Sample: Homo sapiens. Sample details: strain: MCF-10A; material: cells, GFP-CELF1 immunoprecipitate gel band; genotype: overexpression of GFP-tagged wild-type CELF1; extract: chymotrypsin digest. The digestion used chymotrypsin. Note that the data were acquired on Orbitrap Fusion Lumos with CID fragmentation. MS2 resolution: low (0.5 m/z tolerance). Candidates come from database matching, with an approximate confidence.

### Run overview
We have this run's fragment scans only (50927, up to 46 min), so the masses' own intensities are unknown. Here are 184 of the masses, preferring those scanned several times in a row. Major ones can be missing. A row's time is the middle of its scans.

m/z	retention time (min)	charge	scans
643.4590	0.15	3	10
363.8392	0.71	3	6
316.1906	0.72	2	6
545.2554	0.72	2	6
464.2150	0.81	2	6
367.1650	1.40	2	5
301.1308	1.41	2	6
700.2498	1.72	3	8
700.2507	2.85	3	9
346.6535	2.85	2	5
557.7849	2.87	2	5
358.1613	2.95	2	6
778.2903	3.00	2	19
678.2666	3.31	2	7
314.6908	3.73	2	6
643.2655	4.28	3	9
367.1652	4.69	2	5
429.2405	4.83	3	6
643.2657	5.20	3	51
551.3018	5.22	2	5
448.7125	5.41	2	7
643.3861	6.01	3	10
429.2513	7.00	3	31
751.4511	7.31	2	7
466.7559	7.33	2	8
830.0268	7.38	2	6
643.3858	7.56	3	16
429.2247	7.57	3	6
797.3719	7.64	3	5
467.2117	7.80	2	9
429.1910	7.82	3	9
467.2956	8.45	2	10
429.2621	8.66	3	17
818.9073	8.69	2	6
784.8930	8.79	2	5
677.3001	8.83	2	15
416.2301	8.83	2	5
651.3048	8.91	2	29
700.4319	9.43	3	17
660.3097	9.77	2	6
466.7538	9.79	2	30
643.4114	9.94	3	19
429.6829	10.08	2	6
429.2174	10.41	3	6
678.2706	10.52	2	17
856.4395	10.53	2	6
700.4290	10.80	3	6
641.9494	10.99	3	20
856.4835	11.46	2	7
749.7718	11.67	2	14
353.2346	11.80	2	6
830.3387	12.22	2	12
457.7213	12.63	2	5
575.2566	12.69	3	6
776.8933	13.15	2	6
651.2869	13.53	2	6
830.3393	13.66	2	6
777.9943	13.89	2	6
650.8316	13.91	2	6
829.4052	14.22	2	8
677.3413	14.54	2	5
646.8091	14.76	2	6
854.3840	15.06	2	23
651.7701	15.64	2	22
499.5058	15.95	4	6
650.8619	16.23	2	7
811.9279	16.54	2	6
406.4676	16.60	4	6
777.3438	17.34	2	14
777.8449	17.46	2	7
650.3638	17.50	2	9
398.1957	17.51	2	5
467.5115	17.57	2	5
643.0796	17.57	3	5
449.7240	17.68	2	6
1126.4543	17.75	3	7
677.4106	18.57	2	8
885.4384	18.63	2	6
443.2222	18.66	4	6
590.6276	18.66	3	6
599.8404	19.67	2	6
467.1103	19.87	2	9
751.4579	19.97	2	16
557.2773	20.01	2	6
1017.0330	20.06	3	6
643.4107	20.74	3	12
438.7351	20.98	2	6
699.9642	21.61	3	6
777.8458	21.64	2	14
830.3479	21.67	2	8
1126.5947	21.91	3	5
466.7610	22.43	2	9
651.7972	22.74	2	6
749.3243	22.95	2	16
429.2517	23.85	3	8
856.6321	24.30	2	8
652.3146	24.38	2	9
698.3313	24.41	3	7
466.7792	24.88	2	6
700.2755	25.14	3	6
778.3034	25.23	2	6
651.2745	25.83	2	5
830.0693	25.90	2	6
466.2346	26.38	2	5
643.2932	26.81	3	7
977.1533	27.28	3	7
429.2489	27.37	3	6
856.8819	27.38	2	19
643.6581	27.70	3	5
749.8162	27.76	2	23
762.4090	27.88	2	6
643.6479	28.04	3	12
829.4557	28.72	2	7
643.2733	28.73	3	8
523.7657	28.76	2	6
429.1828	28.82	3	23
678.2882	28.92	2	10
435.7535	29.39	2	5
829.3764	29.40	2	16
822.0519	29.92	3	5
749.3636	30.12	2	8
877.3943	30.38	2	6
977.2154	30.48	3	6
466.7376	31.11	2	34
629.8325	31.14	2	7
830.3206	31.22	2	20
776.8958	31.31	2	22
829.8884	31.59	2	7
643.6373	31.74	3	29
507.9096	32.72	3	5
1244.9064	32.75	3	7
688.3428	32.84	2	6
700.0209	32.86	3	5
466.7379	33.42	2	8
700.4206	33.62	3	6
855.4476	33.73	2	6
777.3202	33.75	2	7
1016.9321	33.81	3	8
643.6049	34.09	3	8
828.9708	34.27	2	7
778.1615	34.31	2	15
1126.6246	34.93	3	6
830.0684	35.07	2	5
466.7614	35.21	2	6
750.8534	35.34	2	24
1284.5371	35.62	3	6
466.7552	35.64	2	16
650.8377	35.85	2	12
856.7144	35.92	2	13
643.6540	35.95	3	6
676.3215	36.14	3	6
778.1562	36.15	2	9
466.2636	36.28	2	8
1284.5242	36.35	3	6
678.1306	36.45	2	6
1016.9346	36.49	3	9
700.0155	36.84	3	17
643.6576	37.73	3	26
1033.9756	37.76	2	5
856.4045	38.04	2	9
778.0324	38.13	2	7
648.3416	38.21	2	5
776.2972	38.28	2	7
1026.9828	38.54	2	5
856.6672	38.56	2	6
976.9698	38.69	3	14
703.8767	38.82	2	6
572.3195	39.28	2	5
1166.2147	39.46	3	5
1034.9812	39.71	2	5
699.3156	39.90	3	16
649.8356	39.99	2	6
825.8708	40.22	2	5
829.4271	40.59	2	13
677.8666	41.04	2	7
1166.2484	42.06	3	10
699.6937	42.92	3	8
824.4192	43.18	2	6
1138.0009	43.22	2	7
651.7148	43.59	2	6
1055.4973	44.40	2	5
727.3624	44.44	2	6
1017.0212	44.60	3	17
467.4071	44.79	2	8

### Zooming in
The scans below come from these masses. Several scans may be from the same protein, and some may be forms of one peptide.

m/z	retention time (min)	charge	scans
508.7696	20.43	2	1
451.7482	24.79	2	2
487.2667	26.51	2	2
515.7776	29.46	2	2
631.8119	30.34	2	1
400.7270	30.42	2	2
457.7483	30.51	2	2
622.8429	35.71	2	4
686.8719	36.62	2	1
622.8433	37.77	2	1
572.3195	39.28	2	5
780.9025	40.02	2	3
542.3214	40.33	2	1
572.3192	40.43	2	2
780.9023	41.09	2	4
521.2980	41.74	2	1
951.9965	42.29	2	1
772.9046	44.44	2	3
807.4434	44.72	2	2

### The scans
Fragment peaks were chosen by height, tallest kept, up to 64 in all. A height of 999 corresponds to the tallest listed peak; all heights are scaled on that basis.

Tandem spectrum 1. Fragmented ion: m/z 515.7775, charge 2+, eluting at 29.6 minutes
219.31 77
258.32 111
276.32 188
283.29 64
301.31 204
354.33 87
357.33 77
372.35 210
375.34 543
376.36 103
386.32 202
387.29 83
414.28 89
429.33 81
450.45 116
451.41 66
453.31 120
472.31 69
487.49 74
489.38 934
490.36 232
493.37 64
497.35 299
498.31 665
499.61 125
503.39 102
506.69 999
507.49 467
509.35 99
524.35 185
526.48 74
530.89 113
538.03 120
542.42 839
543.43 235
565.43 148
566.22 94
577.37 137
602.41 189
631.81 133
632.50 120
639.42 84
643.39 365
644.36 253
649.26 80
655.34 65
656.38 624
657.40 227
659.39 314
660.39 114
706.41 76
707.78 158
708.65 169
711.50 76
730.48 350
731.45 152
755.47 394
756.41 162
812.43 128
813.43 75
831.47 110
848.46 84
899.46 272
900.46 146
Interpreted peaks: 219.31 [y2 +SL] | 276.32 [y3 +G] | 375.34 [y4 +V] | 489.38 [y5 +N] | 602.41 [y6 +L] | 659.39 [y7 +G] | 730.48 [y8 +A] | 831.47 [y9 +T] | 301.31 [b4] | 372.35 [b5 +A] | 429.33 [b6 +G] | 542.42 [b7 +L] | 656.38 [b8 +N] | 755.47 [b9 +V] | 812.43 [b10 +G] | 899.46 [b11 +S] | 357.33 [y4-H2O] | 472.31 [y5-NH3] | 283.29 [b4-H2O] | 354.33 [b5-H2O] | 524.35 [b7-H2O] | 639.42 [b8-NH3] | 506.69 [prec-H2O^2] | 376.36 [y4 isotope] | 490.36 [y5 isotope] | 543.43 [b7 isotope] | 657.40 [b8 isotope] | 660.39 [y7 isotope] | 731.45 [y8 isotope] | 756.41 [b9 isotope] | 813.43 [b10 isotope] | 900.46 [b11 isotope]
Call: AGATAGLNVGSL
Confidence: 99%
From: CUGBP Elav-like family member 1 (CELF1, Q92879)

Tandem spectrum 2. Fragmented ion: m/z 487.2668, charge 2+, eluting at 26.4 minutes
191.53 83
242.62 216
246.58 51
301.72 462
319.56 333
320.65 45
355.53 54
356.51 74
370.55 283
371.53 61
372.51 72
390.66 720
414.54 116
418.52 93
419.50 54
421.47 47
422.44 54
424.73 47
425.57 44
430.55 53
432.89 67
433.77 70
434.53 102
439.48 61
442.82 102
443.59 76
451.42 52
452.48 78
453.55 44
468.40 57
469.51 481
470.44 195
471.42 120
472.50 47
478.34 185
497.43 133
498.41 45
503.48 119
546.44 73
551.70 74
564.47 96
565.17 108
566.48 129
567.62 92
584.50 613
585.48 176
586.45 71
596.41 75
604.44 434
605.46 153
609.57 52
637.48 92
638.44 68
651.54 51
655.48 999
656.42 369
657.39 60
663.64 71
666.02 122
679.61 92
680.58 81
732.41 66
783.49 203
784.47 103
Interpreted peaks: 319.56 [y4] | 390.66 [y5 +A] | 503.48 [y6 +L] | 604.44 [y7 +T] | 732.41 [y8 +Q] | 370.55 [b4] | 584.50 [b6 +TL] | 655.48 [b7 +A] | 783.49 [b9 +GA] | 566.48 [b6-H2O] | 637.48 [b7-H2O] | 478.34 [prec-H2O^2] | 371.53 [b4 isotope] | 585.48 [b6 isotope] | 605.46 [y7 isotope] | 656.42 [b7 isotope] | 784.47 [b9 isotope]
Call: GALQTLAGATA
Confidence: 99%
From: CUGBP Elav-like family member 1 (CELF1, Q92879)

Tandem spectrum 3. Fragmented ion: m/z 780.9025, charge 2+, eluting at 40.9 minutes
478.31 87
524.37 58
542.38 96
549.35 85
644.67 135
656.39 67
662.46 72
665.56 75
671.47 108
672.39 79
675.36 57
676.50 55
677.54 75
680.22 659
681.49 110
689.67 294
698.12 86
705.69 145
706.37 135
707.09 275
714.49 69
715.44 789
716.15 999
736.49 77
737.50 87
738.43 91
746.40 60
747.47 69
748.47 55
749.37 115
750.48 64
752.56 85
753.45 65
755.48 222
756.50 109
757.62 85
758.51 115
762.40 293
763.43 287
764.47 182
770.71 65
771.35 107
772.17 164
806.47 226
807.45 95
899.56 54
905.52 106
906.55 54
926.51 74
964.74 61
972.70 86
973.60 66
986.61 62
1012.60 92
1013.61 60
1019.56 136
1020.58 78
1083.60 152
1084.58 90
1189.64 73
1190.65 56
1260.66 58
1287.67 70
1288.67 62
Relative to scan 1, the neutral mass is about 530.25 Da heavier. Recurring here: scan 1's b7, b8, b9 and b11. Shifted by that mass: that scan's y2 to 749.37 (y8 here), y3 to 806.47 (y9 here), y4 to 905.52 (y10 here), y5 to 1019.56 (y11 here), y7 to 1189.64 (y13 here).
Interpreted peaks: 478.31 [y5] | 549.35 [y6 +A] | 662.46 [y7 +L] | 749.37 [y8 +S] | 806.47 [y9 +G] | 905.52 [y10 +V] | 1019.56 [y11 +N] | 1189.64 [y13 +GL] | 1260.66 [y14 +A] | 542.38 [b7] | 656.39 [b8 +N] | 755.48 [b9 +V] | 899.56 [b11 +GS] | 1012.60 [b12 +L] | 1083.60 [b13 +A] | 1287.67 [b15 +GM(ox)] | 524.37 [b7-H2O] | 737.50 [b9-H2O] | 738.43 [b9-NH3] | 772.17 [prec-H2O^2] | 750.48 [y8 isotope] | 756.50 [b9 isotope] | 807.45 [y9 isotope] | 906.55 [y10 isotope] | 1013.61 [b12 isotope] | 1020.58 [y11 isotope] | 1084.58 [b13 isotope] | 1190.65 [y13 isotope] | 1288.67 [b15 isotope]
Call: AGATAGLNVGSLAGM(ox)AAL
Confidence: 99%
From: CUGBP Elav-like family member 1 (CELF1, Q92879)

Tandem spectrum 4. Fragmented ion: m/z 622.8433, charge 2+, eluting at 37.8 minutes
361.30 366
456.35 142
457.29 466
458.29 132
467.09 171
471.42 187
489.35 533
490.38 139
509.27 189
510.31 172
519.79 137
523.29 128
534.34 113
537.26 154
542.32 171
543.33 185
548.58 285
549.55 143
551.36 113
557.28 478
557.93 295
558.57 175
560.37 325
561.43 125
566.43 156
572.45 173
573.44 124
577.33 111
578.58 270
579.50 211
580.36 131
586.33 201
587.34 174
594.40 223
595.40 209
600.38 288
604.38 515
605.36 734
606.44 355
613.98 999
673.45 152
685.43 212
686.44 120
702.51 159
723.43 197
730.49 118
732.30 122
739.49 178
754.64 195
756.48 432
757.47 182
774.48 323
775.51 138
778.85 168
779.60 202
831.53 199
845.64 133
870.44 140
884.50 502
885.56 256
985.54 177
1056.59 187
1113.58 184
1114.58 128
Compared with scan 1, the neutral mass is about 214.13 Da heavier. The peaks in common include that scan's y5, y8 and y9. Shifted by that mass: scan 1's b5 to 586.33 (b7 here), b7 to 756.48 (b9 here), b8 to 870.44 (b10 here), b11 to 1113.58 (b13 here).
Interpreted peaks: 489.35 [y5] | 730.49 [y8 +AGL] | 831.53 [y9 +T] | 586.33 [b7] | 756.48 [b9 +GL] | 870.44 [b10 +N] | 1113.58 [b13 +VGS] | 613.98 [prec-H2O^2] | 490.38 [y5 isotope] | 757.47 [b9 isotope] | 1114.58 [b13 isotope]
Call: TLAGATAGLNVGSL
Confidence: 90%
From: CUGBP Elav-like family member 1 (CELF1, Q92879)

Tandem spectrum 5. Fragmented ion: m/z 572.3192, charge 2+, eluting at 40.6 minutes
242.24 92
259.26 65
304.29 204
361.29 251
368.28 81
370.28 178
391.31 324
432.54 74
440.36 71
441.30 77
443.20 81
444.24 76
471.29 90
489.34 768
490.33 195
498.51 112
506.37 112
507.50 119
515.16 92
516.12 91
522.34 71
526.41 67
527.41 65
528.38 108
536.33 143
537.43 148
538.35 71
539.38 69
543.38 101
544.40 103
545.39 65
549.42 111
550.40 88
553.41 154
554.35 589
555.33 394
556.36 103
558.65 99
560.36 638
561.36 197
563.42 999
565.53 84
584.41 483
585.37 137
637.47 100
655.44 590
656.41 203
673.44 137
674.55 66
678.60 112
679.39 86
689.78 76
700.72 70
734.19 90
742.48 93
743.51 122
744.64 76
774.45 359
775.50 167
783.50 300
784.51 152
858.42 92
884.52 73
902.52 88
Against scan 2, the neutral mass is about 170.10 Da heavier. Shared peaks include that scan's b4, b6, b7 and b9. Moved by the same mass: scan 2's y4 to 489.34 (y6 here), y5 to 560.36 (y7 here), y6 to 673.44 (y8 here), y7 to 774.45 (y9 here), y8 to 902.52 (y10 here).
Interpreted peaks: 361.29 [y4] | 489.34 [y6 +GA] | 560.36 [y7 +A] | 673.44 [y8 +L] | 774.45 [y9 +T] | 902.52 [y10 +Q] | 242.24 [b3 +GAL] | 370.28 [b4 +Q] | 471.29 [b5 +T] | 584.41 [b6 +L] | 655.44 [b7 +A] | 783.50 [b9 +GA] | 637.47 [b7-H2O] | 563.42 [prec-H2O^2] | 490.33 [y6 isotope] | 561.36 [y7 isotope] | 585.37 [b6 isotope] | 656.41 [b7 isotope] | 674.55 [y8 isotope] | 775.50 [y9 isotope] | 784.51 [b9 isotope]
Call: GALQTLAGATAGL
Confidence: 99%
From: CUGBP Elav-like family member 1 (CELF1, Q92879)

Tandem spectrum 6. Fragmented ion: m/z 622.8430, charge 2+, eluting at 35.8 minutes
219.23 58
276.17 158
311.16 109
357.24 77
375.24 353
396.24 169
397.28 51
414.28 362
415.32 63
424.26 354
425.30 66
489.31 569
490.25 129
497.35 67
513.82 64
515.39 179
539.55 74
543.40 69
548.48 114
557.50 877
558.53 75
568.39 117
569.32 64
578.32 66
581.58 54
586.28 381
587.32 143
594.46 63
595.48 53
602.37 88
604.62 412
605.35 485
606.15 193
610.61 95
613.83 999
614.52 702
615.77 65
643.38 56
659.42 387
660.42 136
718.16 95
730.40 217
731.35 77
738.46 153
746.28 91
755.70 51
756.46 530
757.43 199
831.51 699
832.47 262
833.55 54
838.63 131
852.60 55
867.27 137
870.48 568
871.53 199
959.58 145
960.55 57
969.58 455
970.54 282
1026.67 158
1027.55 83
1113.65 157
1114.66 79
Same precursor as scan 4, but 2 min earlier. Recurring here: scan 4's b7, b9, b10, b13, y5, y8 and y9.
Interpreted peaks: 219.23 [y2 +SL] | 276.17 [y3 +G] | 375.24 [y4 +V] | 489.31 [y5 +N] | 602.37 [y6 +L] | 659.42 [y7 +G] | 730.40 [y8 +A] | 831.51 [y9 +T] | 959.58 [y11 +GA] | 414.28 [b5] | 515.39 [b6 +T] | 586.28 [b7 +A] | 643.38 [b8 +G] | 756.46 [b9 +L] | 870.48 [b10 +N] | 969.58 [b11 +V] | 1026.67 [b12 +G] | 1113.65 [b13 +S] | 357.24 [y4-H2O] | 396.24 [b5-H2O] | 497.35 [b6-H2O] | 568.39 [b7-H2O] | 738.46 [b9-H2O] | 852.60 [b10-H2O] | 613.83 [prec-H2O^2] | 415.32 [b5 isotope] | 490.25 [y5 isotope] | 587.32 [b7 isotope] | 660.42 [y7 isotope] | 731.35 [y8 isotope] | 757.43 [b9 isotope] | 832.47 [y9 isotope] | 871.53 [b10 isotope] | 960.55 [y11 isotope] | 970.54 [b11 isotope] | 1027.55 [b12 isotope] | 1114.66 [b13 isotope]
Call: TLAGATAGLNVGSL
Confidence: 99%
From: CUGBP Elav-like family member 1 (CELF1, Q92879)

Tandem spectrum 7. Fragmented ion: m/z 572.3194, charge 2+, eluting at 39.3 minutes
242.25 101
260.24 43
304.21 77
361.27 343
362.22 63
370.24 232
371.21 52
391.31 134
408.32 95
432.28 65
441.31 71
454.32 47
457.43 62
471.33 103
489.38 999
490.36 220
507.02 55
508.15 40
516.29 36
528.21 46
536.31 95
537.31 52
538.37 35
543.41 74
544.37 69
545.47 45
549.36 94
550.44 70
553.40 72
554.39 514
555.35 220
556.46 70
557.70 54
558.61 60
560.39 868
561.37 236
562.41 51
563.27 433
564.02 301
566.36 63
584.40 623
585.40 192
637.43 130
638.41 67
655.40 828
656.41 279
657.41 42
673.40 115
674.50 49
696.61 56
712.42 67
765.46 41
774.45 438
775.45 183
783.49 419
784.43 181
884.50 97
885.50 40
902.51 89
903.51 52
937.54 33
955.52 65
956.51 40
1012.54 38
Same precursor as scan 5. Recurring here: that scan's b7, b9, y4, y6, y7, y8, y9 and y10.
Interpreted peaks: 260.24 [y3 +AGL] | 361.27 [y4 +T] | 432.28 [y5 +A] | 489.38 [y6 +G] | 560.39 [y7 +A] | 673.40 [y8 +L] | 774.45 [y9 +T] | 902.51 [y10 +Q] | 242.25 [b3 +GAL] | 370.24 [b4 +Q] | 471.33 [b5 +T] | 584.40 [b6 +L] | 655.40 [b7 +A] | 712.42 [b8 +G] | 783.49 [b9 +A] | 884.50 [b10 +T] | 955.52 [b11 +A] | 1012.54 [b12 +G] | 454.32 [b5-NH3] | 566.36 [b6-H2O] | 637.43 [b7-H2O] | 765.46 [b9-H2O] | 937.54 [b11-H2O] | 563.27 [prec-H2O^2] | 362.22 [y4 isotope] | 371.21 [b4 isotope] | 490.36 [y6 isotope] | 561.37 [y7 isotope] | 585.40 [b6 isotope] | 656.41 [b7 isotope] | 674.50 [y8 isotope] | 775.45 [y9 isotope] | 784.43 [b9 isotope] | 903.51 [y10 isotope] | 956.51 [b11 isotope]
Call: GALQTLAGATAGL
Confidence: 99%
From: CUGBP Elav-like family member 1 (CELF1, Q92879)

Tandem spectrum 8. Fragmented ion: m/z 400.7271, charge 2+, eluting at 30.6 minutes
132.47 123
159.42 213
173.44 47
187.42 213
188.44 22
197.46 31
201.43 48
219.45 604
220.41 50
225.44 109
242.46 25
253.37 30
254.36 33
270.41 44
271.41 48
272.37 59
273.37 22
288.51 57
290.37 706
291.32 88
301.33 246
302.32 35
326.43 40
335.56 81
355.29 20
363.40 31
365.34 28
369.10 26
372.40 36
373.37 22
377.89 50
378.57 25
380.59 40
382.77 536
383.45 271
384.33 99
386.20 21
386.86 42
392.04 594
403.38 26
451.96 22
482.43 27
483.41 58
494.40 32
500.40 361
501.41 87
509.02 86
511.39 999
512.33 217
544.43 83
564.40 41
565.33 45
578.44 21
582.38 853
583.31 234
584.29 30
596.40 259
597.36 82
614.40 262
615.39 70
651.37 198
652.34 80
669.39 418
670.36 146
Interpreted peaks: 132.47 [y1 +L] | 219.45 [y2 +S] | 290.37 [y3 +A] | 403.38 [y4 +I] | 500.40 [y5 +P] | 614.40 [y6 +N] | 187.42 [b2 +SV] | 301.33 [b3 +N] | 511.39 [b5 +PI] | 582.38 [b6 +A] | 669.39 [b7 +S] | 272.37 [y3-H2O] | 482.43 [y5-H2O] | 596.40 [y6-H2O] | 494.40 [b5-NH3] | 564.40 [b6-H2O] | 565.33 [b6-NH3] | 651.37 [b7-H2O] | 159.42 [a2] | 392.04 [prec-H2O^2] | 501.41 [y5 isotope] | 512.33 [b5 isotope] | 583.31 [b6 isotope] | 597.36 [y6-H2O isotope] | 615.39 [y6 isotope] | 670.36 [b7 isotope]
Call: SVNPIASL
Confidence: 99%
From: CUGBP Elav-like family member 1 (CELF1, Q92879)

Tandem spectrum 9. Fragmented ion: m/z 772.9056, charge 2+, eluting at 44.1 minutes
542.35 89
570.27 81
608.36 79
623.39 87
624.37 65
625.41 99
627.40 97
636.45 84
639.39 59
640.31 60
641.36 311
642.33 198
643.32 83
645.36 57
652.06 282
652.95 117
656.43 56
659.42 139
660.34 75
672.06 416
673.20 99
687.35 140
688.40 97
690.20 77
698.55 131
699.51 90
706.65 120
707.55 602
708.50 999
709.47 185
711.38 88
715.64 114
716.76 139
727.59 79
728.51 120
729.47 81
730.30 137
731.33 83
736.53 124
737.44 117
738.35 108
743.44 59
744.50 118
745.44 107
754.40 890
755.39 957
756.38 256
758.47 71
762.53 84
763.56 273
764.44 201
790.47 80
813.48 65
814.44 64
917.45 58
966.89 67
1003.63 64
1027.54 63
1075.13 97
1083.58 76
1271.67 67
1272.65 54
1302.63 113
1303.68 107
Relative to scan 3, this peptide measures about 15.99 Da lighter. Recurring here: that scan's b7, b8, b9 and b13. Shifted by that mass: that scan's b15 to 1271.67, y9 to 790.47, y11 to 1003.63.
Interpreted peaks: 790.47 [y9] | 1003.63 [y11 +NV] | 542.35 [b7] | 656.43 [b8 +N] | 755.39 [b9 +V] | 1083.58 [b13] | 1271.67 [b15 +GM] | 639.39 [b8-NH3] | 756.38 [b9 isotope] | 1272.65 [b15 isotope]
Call: AGATAGLNVGSLAGMAAL
Confidence: 90%
From: CUGBP Elav-like family member 1 (CELF1, Q92879)

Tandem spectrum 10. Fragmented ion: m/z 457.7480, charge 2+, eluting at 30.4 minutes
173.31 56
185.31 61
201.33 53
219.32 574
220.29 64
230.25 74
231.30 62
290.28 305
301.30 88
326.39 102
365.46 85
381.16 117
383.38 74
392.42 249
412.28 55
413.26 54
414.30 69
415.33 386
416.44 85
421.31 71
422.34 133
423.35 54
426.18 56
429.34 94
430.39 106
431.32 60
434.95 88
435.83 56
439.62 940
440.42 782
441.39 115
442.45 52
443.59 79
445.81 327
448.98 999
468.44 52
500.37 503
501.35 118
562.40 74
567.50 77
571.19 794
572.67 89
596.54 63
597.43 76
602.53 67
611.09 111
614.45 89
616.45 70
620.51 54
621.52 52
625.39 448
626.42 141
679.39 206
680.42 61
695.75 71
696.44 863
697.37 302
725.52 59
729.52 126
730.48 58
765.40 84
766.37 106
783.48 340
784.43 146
Against scan 8, the neutral mass is about 114.04 Da heavier. Recurring here: that scan's y2, y3, y5 and y6. Shifted by that mass: scan 8's b2 to 301.30 (b3 here), b3 to 415.33 (b4 here), b5 to 625.39 (b6 here), b6 to 696.44 (b7 here), b7 to 783.48 (b8 here).
Interpreted peaks: 219.32 [y2 +SL] | 290.28 [y3 +A] | 500.37 [y5 +PI] | 614.45 [y6 +N] | 301.30 [b3 +NSV] | 415.33 [b4 +N] | 625.39 [b6 +PI] | 696.44 [b7 +A] | 783.48 [b8 +S] | 679.39 [b7-NH3] | 765.40 [b8-H2O] | 766.37 [b8-NH3] | 448.98 [prec-H2O^2] | 416.44 [b4 isotope] | 501.35 [y5 isotope] | 626.42 [b6 isotope] | 680.42 [b7-NH3 isotope] | 697.37 [b7 isotope] | 784.43 [b8 isotope]
Call: NSVNPIASL
Confidence: 99%
From: CUGBP Elav-like family member 1 (CELF1, Q92879)

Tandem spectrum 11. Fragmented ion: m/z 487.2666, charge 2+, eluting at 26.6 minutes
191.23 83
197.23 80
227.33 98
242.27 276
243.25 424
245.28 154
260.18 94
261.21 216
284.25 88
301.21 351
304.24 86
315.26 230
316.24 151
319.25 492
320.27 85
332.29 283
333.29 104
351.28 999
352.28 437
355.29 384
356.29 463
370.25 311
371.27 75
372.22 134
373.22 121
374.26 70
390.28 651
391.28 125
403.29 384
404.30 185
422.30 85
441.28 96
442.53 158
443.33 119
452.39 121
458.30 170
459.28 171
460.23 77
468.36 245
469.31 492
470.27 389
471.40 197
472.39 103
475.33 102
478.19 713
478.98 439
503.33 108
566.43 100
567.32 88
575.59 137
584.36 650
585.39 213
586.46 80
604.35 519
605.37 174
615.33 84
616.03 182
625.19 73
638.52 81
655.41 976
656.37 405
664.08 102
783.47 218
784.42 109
Same precursor as scan 2 and at about the same time. The peaks in common include scan 2's b4, b6, b7, b9, y4, y5, y6 and y7.
Interpreted peaks: 191.23 [y2 +TA] | 319.25 [y4 +GA] | 390.28 [y5 +A] | 503.33 [y6 +L] | 604.35 [y7 +T] | 242.27 [b3 +GAL] | 370.25 [b4 +Q] | 584.36 [b6 +TL] | 655.41 [b7 +A] | 783.47 [b9 +GA] | 372.22 [y5-H2O] | 566.43 [b6-H2O] | 478.19 [prec-H2O^2] | 371.27 [b4 isotope] | 391.28 [y5 isotope] | 585.39 [b6 isotope] | 605.37 [y7 isotope] | 656.37 [b7 isotope] | 784.42 [b9 isotope]
Call: GALQTLAGATA
Confidence: 99%
From: CUGBP Elav-like family member 1 (CELF1, Q92879)

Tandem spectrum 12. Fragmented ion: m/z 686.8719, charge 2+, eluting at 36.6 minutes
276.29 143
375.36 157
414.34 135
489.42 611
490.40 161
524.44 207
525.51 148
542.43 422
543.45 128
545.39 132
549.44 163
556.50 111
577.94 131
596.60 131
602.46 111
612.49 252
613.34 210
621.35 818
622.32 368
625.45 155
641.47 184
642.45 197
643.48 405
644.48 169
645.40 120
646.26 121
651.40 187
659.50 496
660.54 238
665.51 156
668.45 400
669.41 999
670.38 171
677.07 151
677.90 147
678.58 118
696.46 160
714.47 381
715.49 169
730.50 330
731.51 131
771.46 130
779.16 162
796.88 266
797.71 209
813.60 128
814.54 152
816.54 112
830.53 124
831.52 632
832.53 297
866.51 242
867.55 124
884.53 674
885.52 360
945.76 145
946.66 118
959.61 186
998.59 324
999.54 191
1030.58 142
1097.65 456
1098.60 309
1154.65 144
Compared with scan 4, this peptide measures about 128.06 Da heavier. Shared peaks include that scan's y5, y8 and y9. Shifted by that mass: scan 4's b7 to 714.47 (b8 here), b9 to 884.53 (b10 here), b10 to 998.59 (b11 here).
Interpreted peaks: 276.29 [y3 +GSL] | 375.36 [y4 +V] | 489.42 [y5 +N] | 602.46 [y6 +L] | 659.50 [y7 +G] | 730.50 [y8 +A] | 831.52 [y9 +T] | 959.61 [y11 +GA] | 1030.58 [y12 +A] | 414.34 [b4] | 542.43 [b6 +GA] | 643.48 [b7 +T] | 714.47 [b8 +A] | 771.46 [b9 +G] | 884.53 [b10 +L] | 998.59 [b11 +N] | 1097.65 [b12 +V] | 1154.65 [b13 +G] | 641.47 [y7-H2O] | 642.45 [y7-NH3] | 814.54 [y9-NH3] | 524.44 [b6-H2O] | 625.45 [b7-H2O] | 696.46 [b8-H2O] | 866.51 [b10-H2O] | 490.40 [y5 isotope] | 543.45 [b6 isotope] | 644.48 [b7 isotope] | 660.54 [y7 isotope] | 715.49 [b8 isotope] | 731.51 [y8 isotope] | 832.53 [y9 isotope] | 885.52 [b10 isotope] | 999.54 [b11 isotope] | 1098.60 [b12 isotope]
Call: QTLAGATAGLNVGSL
Confidence: 99%
From: CUGBP Elav-like family member 1 (CELF1, Q92879)

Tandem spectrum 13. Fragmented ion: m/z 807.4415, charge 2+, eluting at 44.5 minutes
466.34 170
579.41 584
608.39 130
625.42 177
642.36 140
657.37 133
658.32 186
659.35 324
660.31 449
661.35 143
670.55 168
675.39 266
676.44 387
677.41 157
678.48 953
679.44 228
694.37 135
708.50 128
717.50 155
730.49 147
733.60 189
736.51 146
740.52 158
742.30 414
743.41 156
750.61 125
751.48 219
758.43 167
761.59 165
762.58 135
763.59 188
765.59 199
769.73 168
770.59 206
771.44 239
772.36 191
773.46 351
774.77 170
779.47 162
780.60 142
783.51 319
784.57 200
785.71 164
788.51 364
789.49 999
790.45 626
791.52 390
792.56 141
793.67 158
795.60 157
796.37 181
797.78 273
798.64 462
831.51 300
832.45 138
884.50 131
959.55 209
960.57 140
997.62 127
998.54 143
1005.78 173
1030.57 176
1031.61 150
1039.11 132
Against scan 12, this peptide measures about 241.14 Da heavier. Recurring here: that scan's y7, y8, y9, y11 and y12. Moved by the same mass: that scan's b6 to 783.51 (b9 here), b7 to 884.50 (b10 here).
Interpreted peaks: 659.35 [y7] | 730.49 [y8 +A] | 831.51 [y9 +T] | 959.55 [y11 +GA] | 1030.57 [y12 +A] | 783.51 [b9] | 884.50 [b10 +T] | 694.37 [b8-H2O] | 798.64 [prec-H2O^2] | 784.57 [b9 isotope] | 832.45 [y9 isotope] | 960.57 [y11 isotope]
Call: GALQTLAGATAGLNVGSL
Confidence: 90%
From: CUGBP Elav-like family member 1 (CELF1, Q92879)

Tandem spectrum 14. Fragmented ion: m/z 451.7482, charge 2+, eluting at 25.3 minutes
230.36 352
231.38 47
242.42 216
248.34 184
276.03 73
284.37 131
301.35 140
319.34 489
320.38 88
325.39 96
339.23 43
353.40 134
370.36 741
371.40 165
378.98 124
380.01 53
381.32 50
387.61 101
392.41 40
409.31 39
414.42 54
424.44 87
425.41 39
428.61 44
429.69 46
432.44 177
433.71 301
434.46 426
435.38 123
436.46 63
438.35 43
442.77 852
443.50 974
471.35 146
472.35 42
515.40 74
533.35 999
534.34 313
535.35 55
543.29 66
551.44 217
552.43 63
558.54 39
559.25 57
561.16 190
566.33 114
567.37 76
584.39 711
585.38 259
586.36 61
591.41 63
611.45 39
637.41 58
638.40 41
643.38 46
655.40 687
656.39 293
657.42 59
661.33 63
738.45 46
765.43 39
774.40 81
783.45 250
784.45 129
Compared with scan 11, the neutral mass is about 71.04 Da lighter. Shared peaks include that scan's b3, b4, b6, b7 and b9. Shifted by that mass: scan 11's y4 to 248.34 (y3 here), y5 to 319.34 (y4 here), y6 to 432.44 (y5 here), y7 to 533.35 (y6 here).
Interpreted peaks: 248.34 [y3 +GAT] | 319.34 [y4 +A] | 432.44 [y5 +L] | 533.35 [y6 +T] | 661.33 [y7 +Q] | 774.40 [y8 +L] | 242.42 [b3 +GAL] | 370.36 [b4 +Q] | 471.35 [b5 +T] | 584.39 [b6 +L] | 655.40 [b7 +A] | 783.45 [b9 +GA] | 301.35 [y4-H2O] | 414.42 [y5-H2O] | 515.40 [y6-H2O] | 643.38 [y7-H2O] | 353.40 [b4-NH3] | 566.33 [b6-H2O] | 637.41 [b7-H2O] | 442.77 [prec-H2O^2] | 371.40 [b4 isotope] | 472.35 [b5 isotope] | 534.34 [y6 isotope] | 585.38 [b6 isotope] | 656.39 [b7 isotope] | 784.45 [b9 isotope]
Call: GALQTLAGAT
Confidence: 99%
From: CUGBP Elav-like family member 1 (CELF1, Q92879)

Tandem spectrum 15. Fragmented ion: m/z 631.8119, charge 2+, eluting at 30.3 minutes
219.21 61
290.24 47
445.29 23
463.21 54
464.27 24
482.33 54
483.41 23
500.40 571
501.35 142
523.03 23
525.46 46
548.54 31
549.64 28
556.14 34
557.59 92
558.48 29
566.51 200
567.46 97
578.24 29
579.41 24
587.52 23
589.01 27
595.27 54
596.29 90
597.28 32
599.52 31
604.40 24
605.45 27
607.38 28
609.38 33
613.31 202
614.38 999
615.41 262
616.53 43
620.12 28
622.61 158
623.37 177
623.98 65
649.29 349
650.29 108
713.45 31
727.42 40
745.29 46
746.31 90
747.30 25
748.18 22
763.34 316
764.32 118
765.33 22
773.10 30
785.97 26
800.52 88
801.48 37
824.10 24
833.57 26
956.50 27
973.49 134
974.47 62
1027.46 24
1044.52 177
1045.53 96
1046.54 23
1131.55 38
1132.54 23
Relative to scan 10, this peptide measures about 348.13 Da heavier. The peaks in common include scan 10's y2, y3, y5 and y6. Moved by the same mass: that scan's b3 to 649.29 (b7 here), b4 to 763.34 (b8 here), b6 to 973.49 (b10 here), b7 to 1044.52 (b11 here), b8 to 1131.55 (b12 here).
Interpreted peaks: 219.21 [y2 +SL] | 290.24 [y3 +A] | 500.40 [y5 +PI] | 614.38 [y6 +N] | 713.45 [y7 +V] | 800.52 [y8 +S] | 463.21 [b5] | 649.29 [b7 +SV] | 763.34 [b8 +N] | 973.49 [b10 +PI] | 1044.52 [b11 +A] | 1131.55 [b12 +S] | 482.33 [y5-H2O] | 596.29 [y6-H2O] | 445.29 [b5-H2O] | 745.29 [b8-H2O] | 746.31 [b8-NH3] | 956.50 [b10-NH3] | 1027.46 [b11-NH3] | 622.61 [prec-H2O^2] | 483.41 [y5-H2O isotope] | 501.35 [y5 isotope] | 615.41 [y6 isotope] | 650.29 [b7 isotope] | 747.30 [b8-NH3 isotope] | 764.32 [b8 isotope] | 801.48 [y8 isotope] | 974.47 [b10 isotope] | 1045.53 [b11 isotope] | 1132.54 [b12 isotope]
Call: SSSSNSVNPIASL
Confidence: 99%
From: CUGBP Elav-like family member 1 (CELF1, Q92879)

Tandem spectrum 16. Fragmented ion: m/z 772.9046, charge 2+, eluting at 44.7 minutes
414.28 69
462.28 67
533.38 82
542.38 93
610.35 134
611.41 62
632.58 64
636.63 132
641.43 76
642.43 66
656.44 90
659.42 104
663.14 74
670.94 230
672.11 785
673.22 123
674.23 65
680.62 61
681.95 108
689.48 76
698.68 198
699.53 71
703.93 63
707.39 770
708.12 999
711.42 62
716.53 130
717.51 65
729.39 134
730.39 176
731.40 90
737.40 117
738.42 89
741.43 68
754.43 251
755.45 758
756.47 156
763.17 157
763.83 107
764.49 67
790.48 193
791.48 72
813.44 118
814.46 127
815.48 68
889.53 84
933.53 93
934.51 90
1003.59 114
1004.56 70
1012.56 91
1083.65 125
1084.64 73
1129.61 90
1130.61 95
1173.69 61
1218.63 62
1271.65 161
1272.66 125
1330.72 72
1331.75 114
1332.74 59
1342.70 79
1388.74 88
The same precursor as scan 9. Shared peaks include that scan's b7, b8, b9, b13, b15, y9 and y11.
Interpreted peaks: 462.28 [y5] | 533.38 [y6 +A] | 790.48 [y9 +GSL] | 889.53 [y10 +V] | 1003.59 [y11 +N] | 1173.69 [y13 +GL] | 542.38 [b7] | 656.44 [b8 +N] | 755.45 [b9 +V] | 1012.56 [b12 +GSL] | 1083.65 [b13 +A] | 1271.65 [b15 +GM] | 1342.70 [b16 +A] | 737.40 [b9-H2O] | 763.83 [prec-H2O^2] | 756.47 [b9 isotope] | 791.48 [y9 isotope] | 1004.56 [y11 isotope] | 1084.64 [b13 isotope] | 1272.66 [b15 isotope]
Call: AGATAGLNVGSLAGMAAL
Confidence: 90%
From: CUGBP Elav-like family member 1 (CELF1, Q92879)

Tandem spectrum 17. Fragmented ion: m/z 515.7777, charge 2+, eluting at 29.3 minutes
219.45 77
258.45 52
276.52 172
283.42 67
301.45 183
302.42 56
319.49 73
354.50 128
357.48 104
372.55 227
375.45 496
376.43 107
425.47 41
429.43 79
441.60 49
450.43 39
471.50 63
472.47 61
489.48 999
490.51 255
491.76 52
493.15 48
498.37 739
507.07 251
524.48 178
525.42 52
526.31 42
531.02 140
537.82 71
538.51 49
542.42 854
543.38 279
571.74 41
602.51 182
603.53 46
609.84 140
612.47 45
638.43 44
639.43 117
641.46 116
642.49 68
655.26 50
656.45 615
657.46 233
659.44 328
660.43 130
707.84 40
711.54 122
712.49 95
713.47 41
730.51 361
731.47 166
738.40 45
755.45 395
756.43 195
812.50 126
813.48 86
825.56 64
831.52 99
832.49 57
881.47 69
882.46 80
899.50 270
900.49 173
Same precursor as scan 1 and at about the same time. Recurring here: that scan's y2, y3, y4, y5, y6, y7, y8 and y9.
Interpreted peaks: 219.45 [y2 +SL] | 276.52 [y3 +G] | 375.45 [y4 +V] | 489.48 [y5 +N] | 602.51 [y6 +L] | 659.44 [y7 +G] | 730.51 [y8 +A] | 831.52 [y9 +T] | 301.45 [b4] | 372.55 [b5 +A] | 429.43 [b6 +G] | 542.42 [b7 +L] | 656.45 [b8 +N] | 755.45 [b9 +V] | 812.50 [b10 +G] | 899.50 [b11 +S] | 641.46 [y7-H2O] | 283.42 [b4-H2O] | 354.50 [b5-H2O] | 524.48 [b7-H2O] | 638.43 [b8-H2O] | 639.43 [b8-NH3] | 738.40 [b9-NH3] | 881.47 [b11-H2O] | 882.46 [b11-NH3] | 507.07 [prec-H2O^2] | 376.43 [y4 isotope] | 490.51 [y5 isotope] | 525.42 [b7-H2O isotope] | 543.38 [b7 isotope] | 603.53 [y6 isotope] | 657.46 [b8 isotope] | 660.43 [y7 isotope] | 731.47 [y8 isotope] | 756.43 [b9 isotope] | 832.49 [y9 isotope] | 900.49 [b11 isotope]
Call: AGATAGLNVGSL
Confidence: 99%
From: CUGBP Elav-like family member 1 (CELF1, Q92879)

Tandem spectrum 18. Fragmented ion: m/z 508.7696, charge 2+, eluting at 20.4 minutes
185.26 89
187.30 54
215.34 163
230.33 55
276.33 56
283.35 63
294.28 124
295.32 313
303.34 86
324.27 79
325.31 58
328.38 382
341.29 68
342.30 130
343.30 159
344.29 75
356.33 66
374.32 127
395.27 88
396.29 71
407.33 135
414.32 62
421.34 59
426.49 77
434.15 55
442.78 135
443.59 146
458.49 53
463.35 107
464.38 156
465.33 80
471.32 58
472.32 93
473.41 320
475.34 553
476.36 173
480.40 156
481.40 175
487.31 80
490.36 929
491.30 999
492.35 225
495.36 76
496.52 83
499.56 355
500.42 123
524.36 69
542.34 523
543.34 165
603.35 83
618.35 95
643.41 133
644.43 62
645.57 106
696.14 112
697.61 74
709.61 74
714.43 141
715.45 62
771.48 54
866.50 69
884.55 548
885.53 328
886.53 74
Compared with scan 12, the neutral mass is about 356.20 Da lighter. Recurring here: that scan's b4, b6, b7, b8, b9 and b10. Moved by the same mass: scan 12's y7 to 303.34 (y3 here), y8 to 374.32 (y4 here), y9 to 475.34 (y5 here), y11 to 603.35 (y7 here).
Interpreted peaks: 303.34 [y3 +GLN] | 374.32 [y4 +A] | 475.34 [y5 +T] | 603.35 [y7 +GA] | 230.33 [b2 +QT] | 343.30 [b3 +L] | 414.32 [b4 +A] | 471.32 [b5 +G] | 542.34 [b6 +A] | 643.41 [b7 +T] | 714.43 [b8 +A] | 771.48 [b9 +G] | 884.55 [b10 +L] | 356.33 [y4-H2O] | 524.36 [b6-H2O] | 866.50 [b10-H2O] | 499.56 [prec-H2O^2] | 476.36 [y5 isotope] | 543.34 [b6 isotope] | 644.43 [b7 isotope] | 715.45 [b8 isotope] | 885.53 [b10 isotope]
Call: QTLAGATAGLN
Confidence: 99%
From: CUGBP Elav-like family member 1 (CELF1, Q92879)

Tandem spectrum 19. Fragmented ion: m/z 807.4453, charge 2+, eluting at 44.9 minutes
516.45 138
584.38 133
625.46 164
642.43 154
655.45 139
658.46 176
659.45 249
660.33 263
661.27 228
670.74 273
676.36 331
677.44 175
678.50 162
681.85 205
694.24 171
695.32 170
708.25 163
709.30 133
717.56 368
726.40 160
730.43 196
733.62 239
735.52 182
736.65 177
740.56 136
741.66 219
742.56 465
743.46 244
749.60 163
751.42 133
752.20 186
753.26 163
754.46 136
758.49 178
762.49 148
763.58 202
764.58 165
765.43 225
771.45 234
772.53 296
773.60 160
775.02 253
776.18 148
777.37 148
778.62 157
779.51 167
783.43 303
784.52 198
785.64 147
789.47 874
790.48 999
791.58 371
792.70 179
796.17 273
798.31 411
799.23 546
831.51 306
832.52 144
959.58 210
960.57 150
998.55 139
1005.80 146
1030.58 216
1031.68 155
The same precursor as scan 13 and at about the same time. Shared peaks include that scan's b9, y7, y8, y9, y11 and y12.
Interpreted peaks: 659.45 [y7] | 730.43 [y8 +A] | 831.51 [y9 +T] | 959.58 [y11 +GA] | 1030.58 [y12 +A] | 584.38 [b6] | 655.45 [b7 +A] | 783.43 [b9 +GA] | 642.43 [y7-NH3] | 765.43 [b9-H2O] | 798.31 [prec-H2O^2] | 784.52 [b9 isotope] | 832.52 [y9 isotope] | 960.57 [y11 isotope] | 1031.68 [y12 isotope]
Call: GALQTLAGATAGLNVGSL
Confidence: 85%
Alternatives: none of these (15%)
From: CUGBP Elav-like family member 1 (CELF1, Q92879)

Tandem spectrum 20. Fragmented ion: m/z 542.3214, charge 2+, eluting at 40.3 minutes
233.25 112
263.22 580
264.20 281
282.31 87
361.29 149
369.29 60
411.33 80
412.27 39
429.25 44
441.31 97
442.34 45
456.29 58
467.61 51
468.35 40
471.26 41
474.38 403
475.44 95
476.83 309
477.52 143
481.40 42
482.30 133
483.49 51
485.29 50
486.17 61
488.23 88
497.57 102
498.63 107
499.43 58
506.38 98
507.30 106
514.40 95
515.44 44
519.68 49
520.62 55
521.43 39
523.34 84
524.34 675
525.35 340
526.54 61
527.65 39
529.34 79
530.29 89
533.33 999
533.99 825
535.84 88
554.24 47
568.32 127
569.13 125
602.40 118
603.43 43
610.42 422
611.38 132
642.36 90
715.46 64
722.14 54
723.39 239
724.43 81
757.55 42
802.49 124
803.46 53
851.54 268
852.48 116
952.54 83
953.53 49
Interpreted peaks: 233.25 [y2 +TL] | 361.29 [y3 +Q] | 474.38 [y4 +L] | 602.40 [y6 +GA] | 715.46 [y7 +L] | 802.49 [y8 +S] | 282.31 [b3 +PIA] | 369.29 [b4 +S] | 482.30 [b5 +L] | 610.42 [b7 +GA] | 723.39 [b8 +L] | 851.54 [b9 +Q] | 952.54 [b10 +T] | 456.29 [y4-H2O] | 533.33 [prec-H2O^2] | 475.44 [y4 isotope] | 483.49 [b5 isotope] | 603.43 [y6 isotope] | 611.38 [b7 isotope] | 724.43 [b8 isotope] | 803.46 [y8 isotope] | 852.48 [b9 isotope] | 953.53 [b10 isotope]
Call: PIASLGALQTL
Confidence: 99%
From: CUGBP Elav-like family member 1 (CELF1, Q92879)

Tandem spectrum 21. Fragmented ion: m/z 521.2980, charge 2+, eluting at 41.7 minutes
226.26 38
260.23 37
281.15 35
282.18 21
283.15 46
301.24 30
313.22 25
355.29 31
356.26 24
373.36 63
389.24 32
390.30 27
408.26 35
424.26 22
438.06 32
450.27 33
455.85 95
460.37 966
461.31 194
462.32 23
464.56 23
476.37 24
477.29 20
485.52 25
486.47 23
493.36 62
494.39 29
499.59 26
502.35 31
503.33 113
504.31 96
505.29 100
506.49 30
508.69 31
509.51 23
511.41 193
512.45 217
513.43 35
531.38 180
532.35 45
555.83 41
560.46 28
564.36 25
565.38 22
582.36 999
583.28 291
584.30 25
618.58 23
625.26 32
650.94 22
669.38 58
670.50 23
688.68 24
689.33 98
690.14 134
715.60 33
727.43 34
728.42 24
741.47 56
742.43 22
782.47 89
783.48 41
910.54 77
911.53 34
Against scan 8, the neutral mass is about 241.14 Da heavier. The peaks in common include scan 8's b3, b5, b6 and b7. Shifted by that mass: that scan's y1 to 373.36 (y4 here), y2 to 460.37 (y5 here), y3 to 531.38 (y6 here), y5 to 741.47 (y8 here).
Interpreted peaks: 260.23 [y3 +GAL] | 373.36 [y4 +L] | 460.37 [y5 +S] | 531.38 [y6 +A] | 741.47 [y8 +PI] | 301.24 [b3 +SVN] | 511.41 [b5 +PI] | 582.36 [b6 +A] | 669.38 [b7 +S] | 782.47 [b8 +L] | 910.54 [b10 +GA] | 355.29 [y4-H2O] | 283.15 [b3-H2O] | 493.36 [b5-H2O] | 564.36 [b6-H2O] | 512.45 [prec-H2O^2] | 461.31 [y5 isotope] | 532.35 [y6 isotope] | 583.28 [b6 isotope] | 670.50 [b7 isotope] | 742.43 [y8 isotope] | 783.48 [b8 isotope] | 911.53 [b10 isotope]
Call: SVNPIASLGAL
Confidence: 99%
From: CUGBP Elav-like family member 1 (CELF1, Q92879)

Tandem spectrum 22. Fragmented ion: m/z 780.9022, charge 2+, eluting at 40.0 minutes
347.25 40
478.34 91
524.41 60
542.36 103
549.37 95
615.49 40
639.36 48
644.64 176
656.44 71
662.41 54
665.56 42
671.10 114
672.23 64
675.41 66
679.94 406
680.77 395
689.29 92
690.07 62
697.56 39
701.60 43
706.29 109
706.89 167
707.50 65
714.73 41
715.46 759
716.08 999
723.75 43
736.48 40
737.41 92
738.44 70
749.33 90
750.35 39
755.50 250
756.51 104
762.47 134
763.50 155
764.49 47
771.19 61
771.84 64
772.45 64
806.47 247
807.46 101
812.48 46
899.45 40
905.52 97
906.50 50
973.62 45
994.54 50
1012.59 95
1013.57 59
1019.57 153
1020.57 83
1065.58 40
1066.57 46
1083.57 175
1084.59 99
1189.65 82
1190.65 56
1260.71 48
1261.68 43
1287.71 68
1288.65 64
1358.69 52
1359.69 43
Same precursor as scan 3. The peaks in common include scan 3's y6, y7, y8, y9, y10, y11, y13 and y14.
Interpreted peaks: 478.34 [y5] | 549.37 [y6 +A] | 662.41 [y7 +L] | 749.33 [y8 +S] | 806.47 [y9 +G] | 905.52 [y10 +V] | 1019.57 [y11 +N] | 1189.65 [y13 +GL] | 1260.71 [y14 +A] | 542.36 [b7] | 656.44 [b8 +N] | 755.50 [b9 +V] | 812.48 [b10 +G] | 899.45 [b11 +S] | 1012.59 [b12 +L] | 1083.57 [b13 +A] | 1287.71 [b15 +GM(ox)] | 1358.69 [b16 +A] | 524.41 [b7-H2O] | 639.36 [b8-NH3] | 737.41 [b9-H2O] | 994.54 [b12-H2O] | 1065.58 [b13-H2O] | 1066.57 [b13-NH3] | 750.35 [y8 isotope] | 756.51 [b9 isotope] | 807.46 [y9 isotope] | 906.50 [y10 isotope] | 1013.57 [b12 isotope] | 1020.57 [y11 isotope] | 1084.59 [b13 isotope] | 1190.65 [y13 isotope] | 1261.68 [y14 isotope] | 1288.65 [b15 isotope] | 1359.69 [b16 isotope]
Call: AGATAGLNVGSLAGM(ox)AAL
Confidence: 99%
From: CUGBP Elav-like family member 1 (CELF1, Q92879)

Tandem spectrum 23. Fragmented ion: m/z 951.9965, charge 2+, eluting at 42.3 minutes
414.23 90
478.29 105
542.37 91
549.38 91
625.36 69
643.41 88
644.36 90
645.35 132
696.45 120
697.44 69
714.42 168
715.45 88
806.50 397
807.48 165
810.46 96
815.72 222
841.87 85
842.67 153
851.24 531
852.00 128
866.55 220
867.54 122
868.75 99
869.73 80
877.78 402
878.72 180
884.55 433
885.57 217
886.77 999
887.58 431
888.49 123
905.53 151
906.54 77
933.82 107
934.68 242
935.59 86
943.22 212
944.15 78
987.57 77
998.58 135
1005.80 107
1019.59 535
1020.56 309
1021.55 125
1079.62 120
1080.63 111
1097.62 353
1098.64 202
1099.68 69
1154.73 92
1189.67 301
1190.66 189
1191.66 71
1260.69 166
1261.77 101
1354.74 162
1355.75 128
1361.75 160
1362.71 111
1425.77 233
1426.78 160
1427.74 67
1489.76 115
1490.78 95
Against scan 3, this peptide measures about 342.19 Da heavier. Shared peaks include scan 3's y5, y6, y9, y10, y11, y13 and y14. Moved by the same mass: that scan's b7 to 884.55 (b10 here), b8 to 998.58 (b11 here), b9 to 1097.62 (b12 here), b12 to 1354.74 (b15 here), b13 to 1425.77 (b16 here).
Interpreted peaks: 478.29 [y5] | 549.38 [y6 +A] | 806.50 [y9 +GSL] | 905.53 [y10 +V] | 1019.59 [y11 +N] | 1189.67 [y13 +GL] | 1260.69 [y14 +A] | 1361.75 [y15 +T] | 1489.76 [y17 +GA] | 414.23 [b4] | 542.37 [b6 +GA] | 643.41 [b7 +T] | 714.42 [b8 +A] | 884.55 [b10 +GL] | 998.58 [b11 +N] | 1097.62 [b12 +V] | 1154.73 [b13 +G] | 1354.74 [b15 +SL] | 1425.77 [b16 +A] | 644.36 [y7-H2O] | 625.36 [b7-H2O] | 696.45 [b8-H2O] | 866.55 [b10-H2O] | 1079.62 [b12-H2O] | 943.22 [prec-H2O^2] | 715.45 [b8 isotope] | 807.48 [y9 isotope] | 885.57 [b10 isotope] | 906.54 [y10 isotope] | 1020.56 [y11 isotope] | 1098.64 [b12 isotope] | 1190.66 [y13 isotope] | 1261.77 [y14 isotope] | 1355.75 [b15 isotope] | 1362.71 [y15 isotope] | 1426.78 [b16 isotope] | 1490.78 [y17 isotope]
Call: QTLAGATAGLNVGSLAGM(ox)AAL
Confidence: 98%
From: CUGBP Elav-like family member 1 (CELF1, Q92879)

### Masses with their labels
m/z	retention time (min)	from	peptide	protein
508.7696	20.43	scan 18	QTLAGATAGLN	CELF1
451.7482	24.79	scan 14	GALQTLAGAT	CELF1
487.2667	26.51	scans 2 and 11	GALQTLAGATA	CELF1
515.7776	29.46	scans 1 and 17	AGATAGLNVGSL	CELF1
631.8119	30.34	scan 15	SSSSNSVNPIASL	CELF1
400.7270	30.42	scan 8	SVNPIASL	CELF1
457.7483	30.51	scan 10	NSVNPIASL	CELF1
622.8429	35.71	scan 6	TLAGATAGLNVGSL	CELF1
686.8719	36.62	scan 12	QTLAGATAGLNVGSL	CELF1
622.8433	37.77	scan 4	TLAGATAGLNVGSL	CELF1
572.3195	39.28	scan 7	GALQTLAGATAGL	CELF1
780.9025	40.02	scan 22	AGATAGLNVGSLAGM(ox)AAL	CELF1
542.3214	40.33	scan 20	PIASLGALQTL	CELF1
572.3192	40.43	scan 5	GALQTLAGATAGL	CELF1
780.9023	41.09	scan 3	AGATAGLNVGSLAGM(ox)AAL	CELF1
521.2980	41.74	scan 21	SVNPIASLGAL	CELF1
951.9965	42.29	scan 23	QTLAGATAGLNVGSLAGM(ox)AAL	CELF1
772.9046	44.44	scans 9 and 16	AGATAGLNVGSLAGMAAL	CELF1
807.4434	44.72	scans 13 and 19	GALQTLAGATAGLNVGSL	CELF1

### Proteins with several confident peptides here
- Scans 1, 2, 3, 4, 5, 6, 7, 8, 9, 10, 11, 12, 13, 14, 15, 16, 17, 18, 19, 20, 21, 22 and 23: 15 peptides of CUGBP Elav-like family member 1 (CELF1, Q92879). These scans cover residues 303-339 of its 486 residues.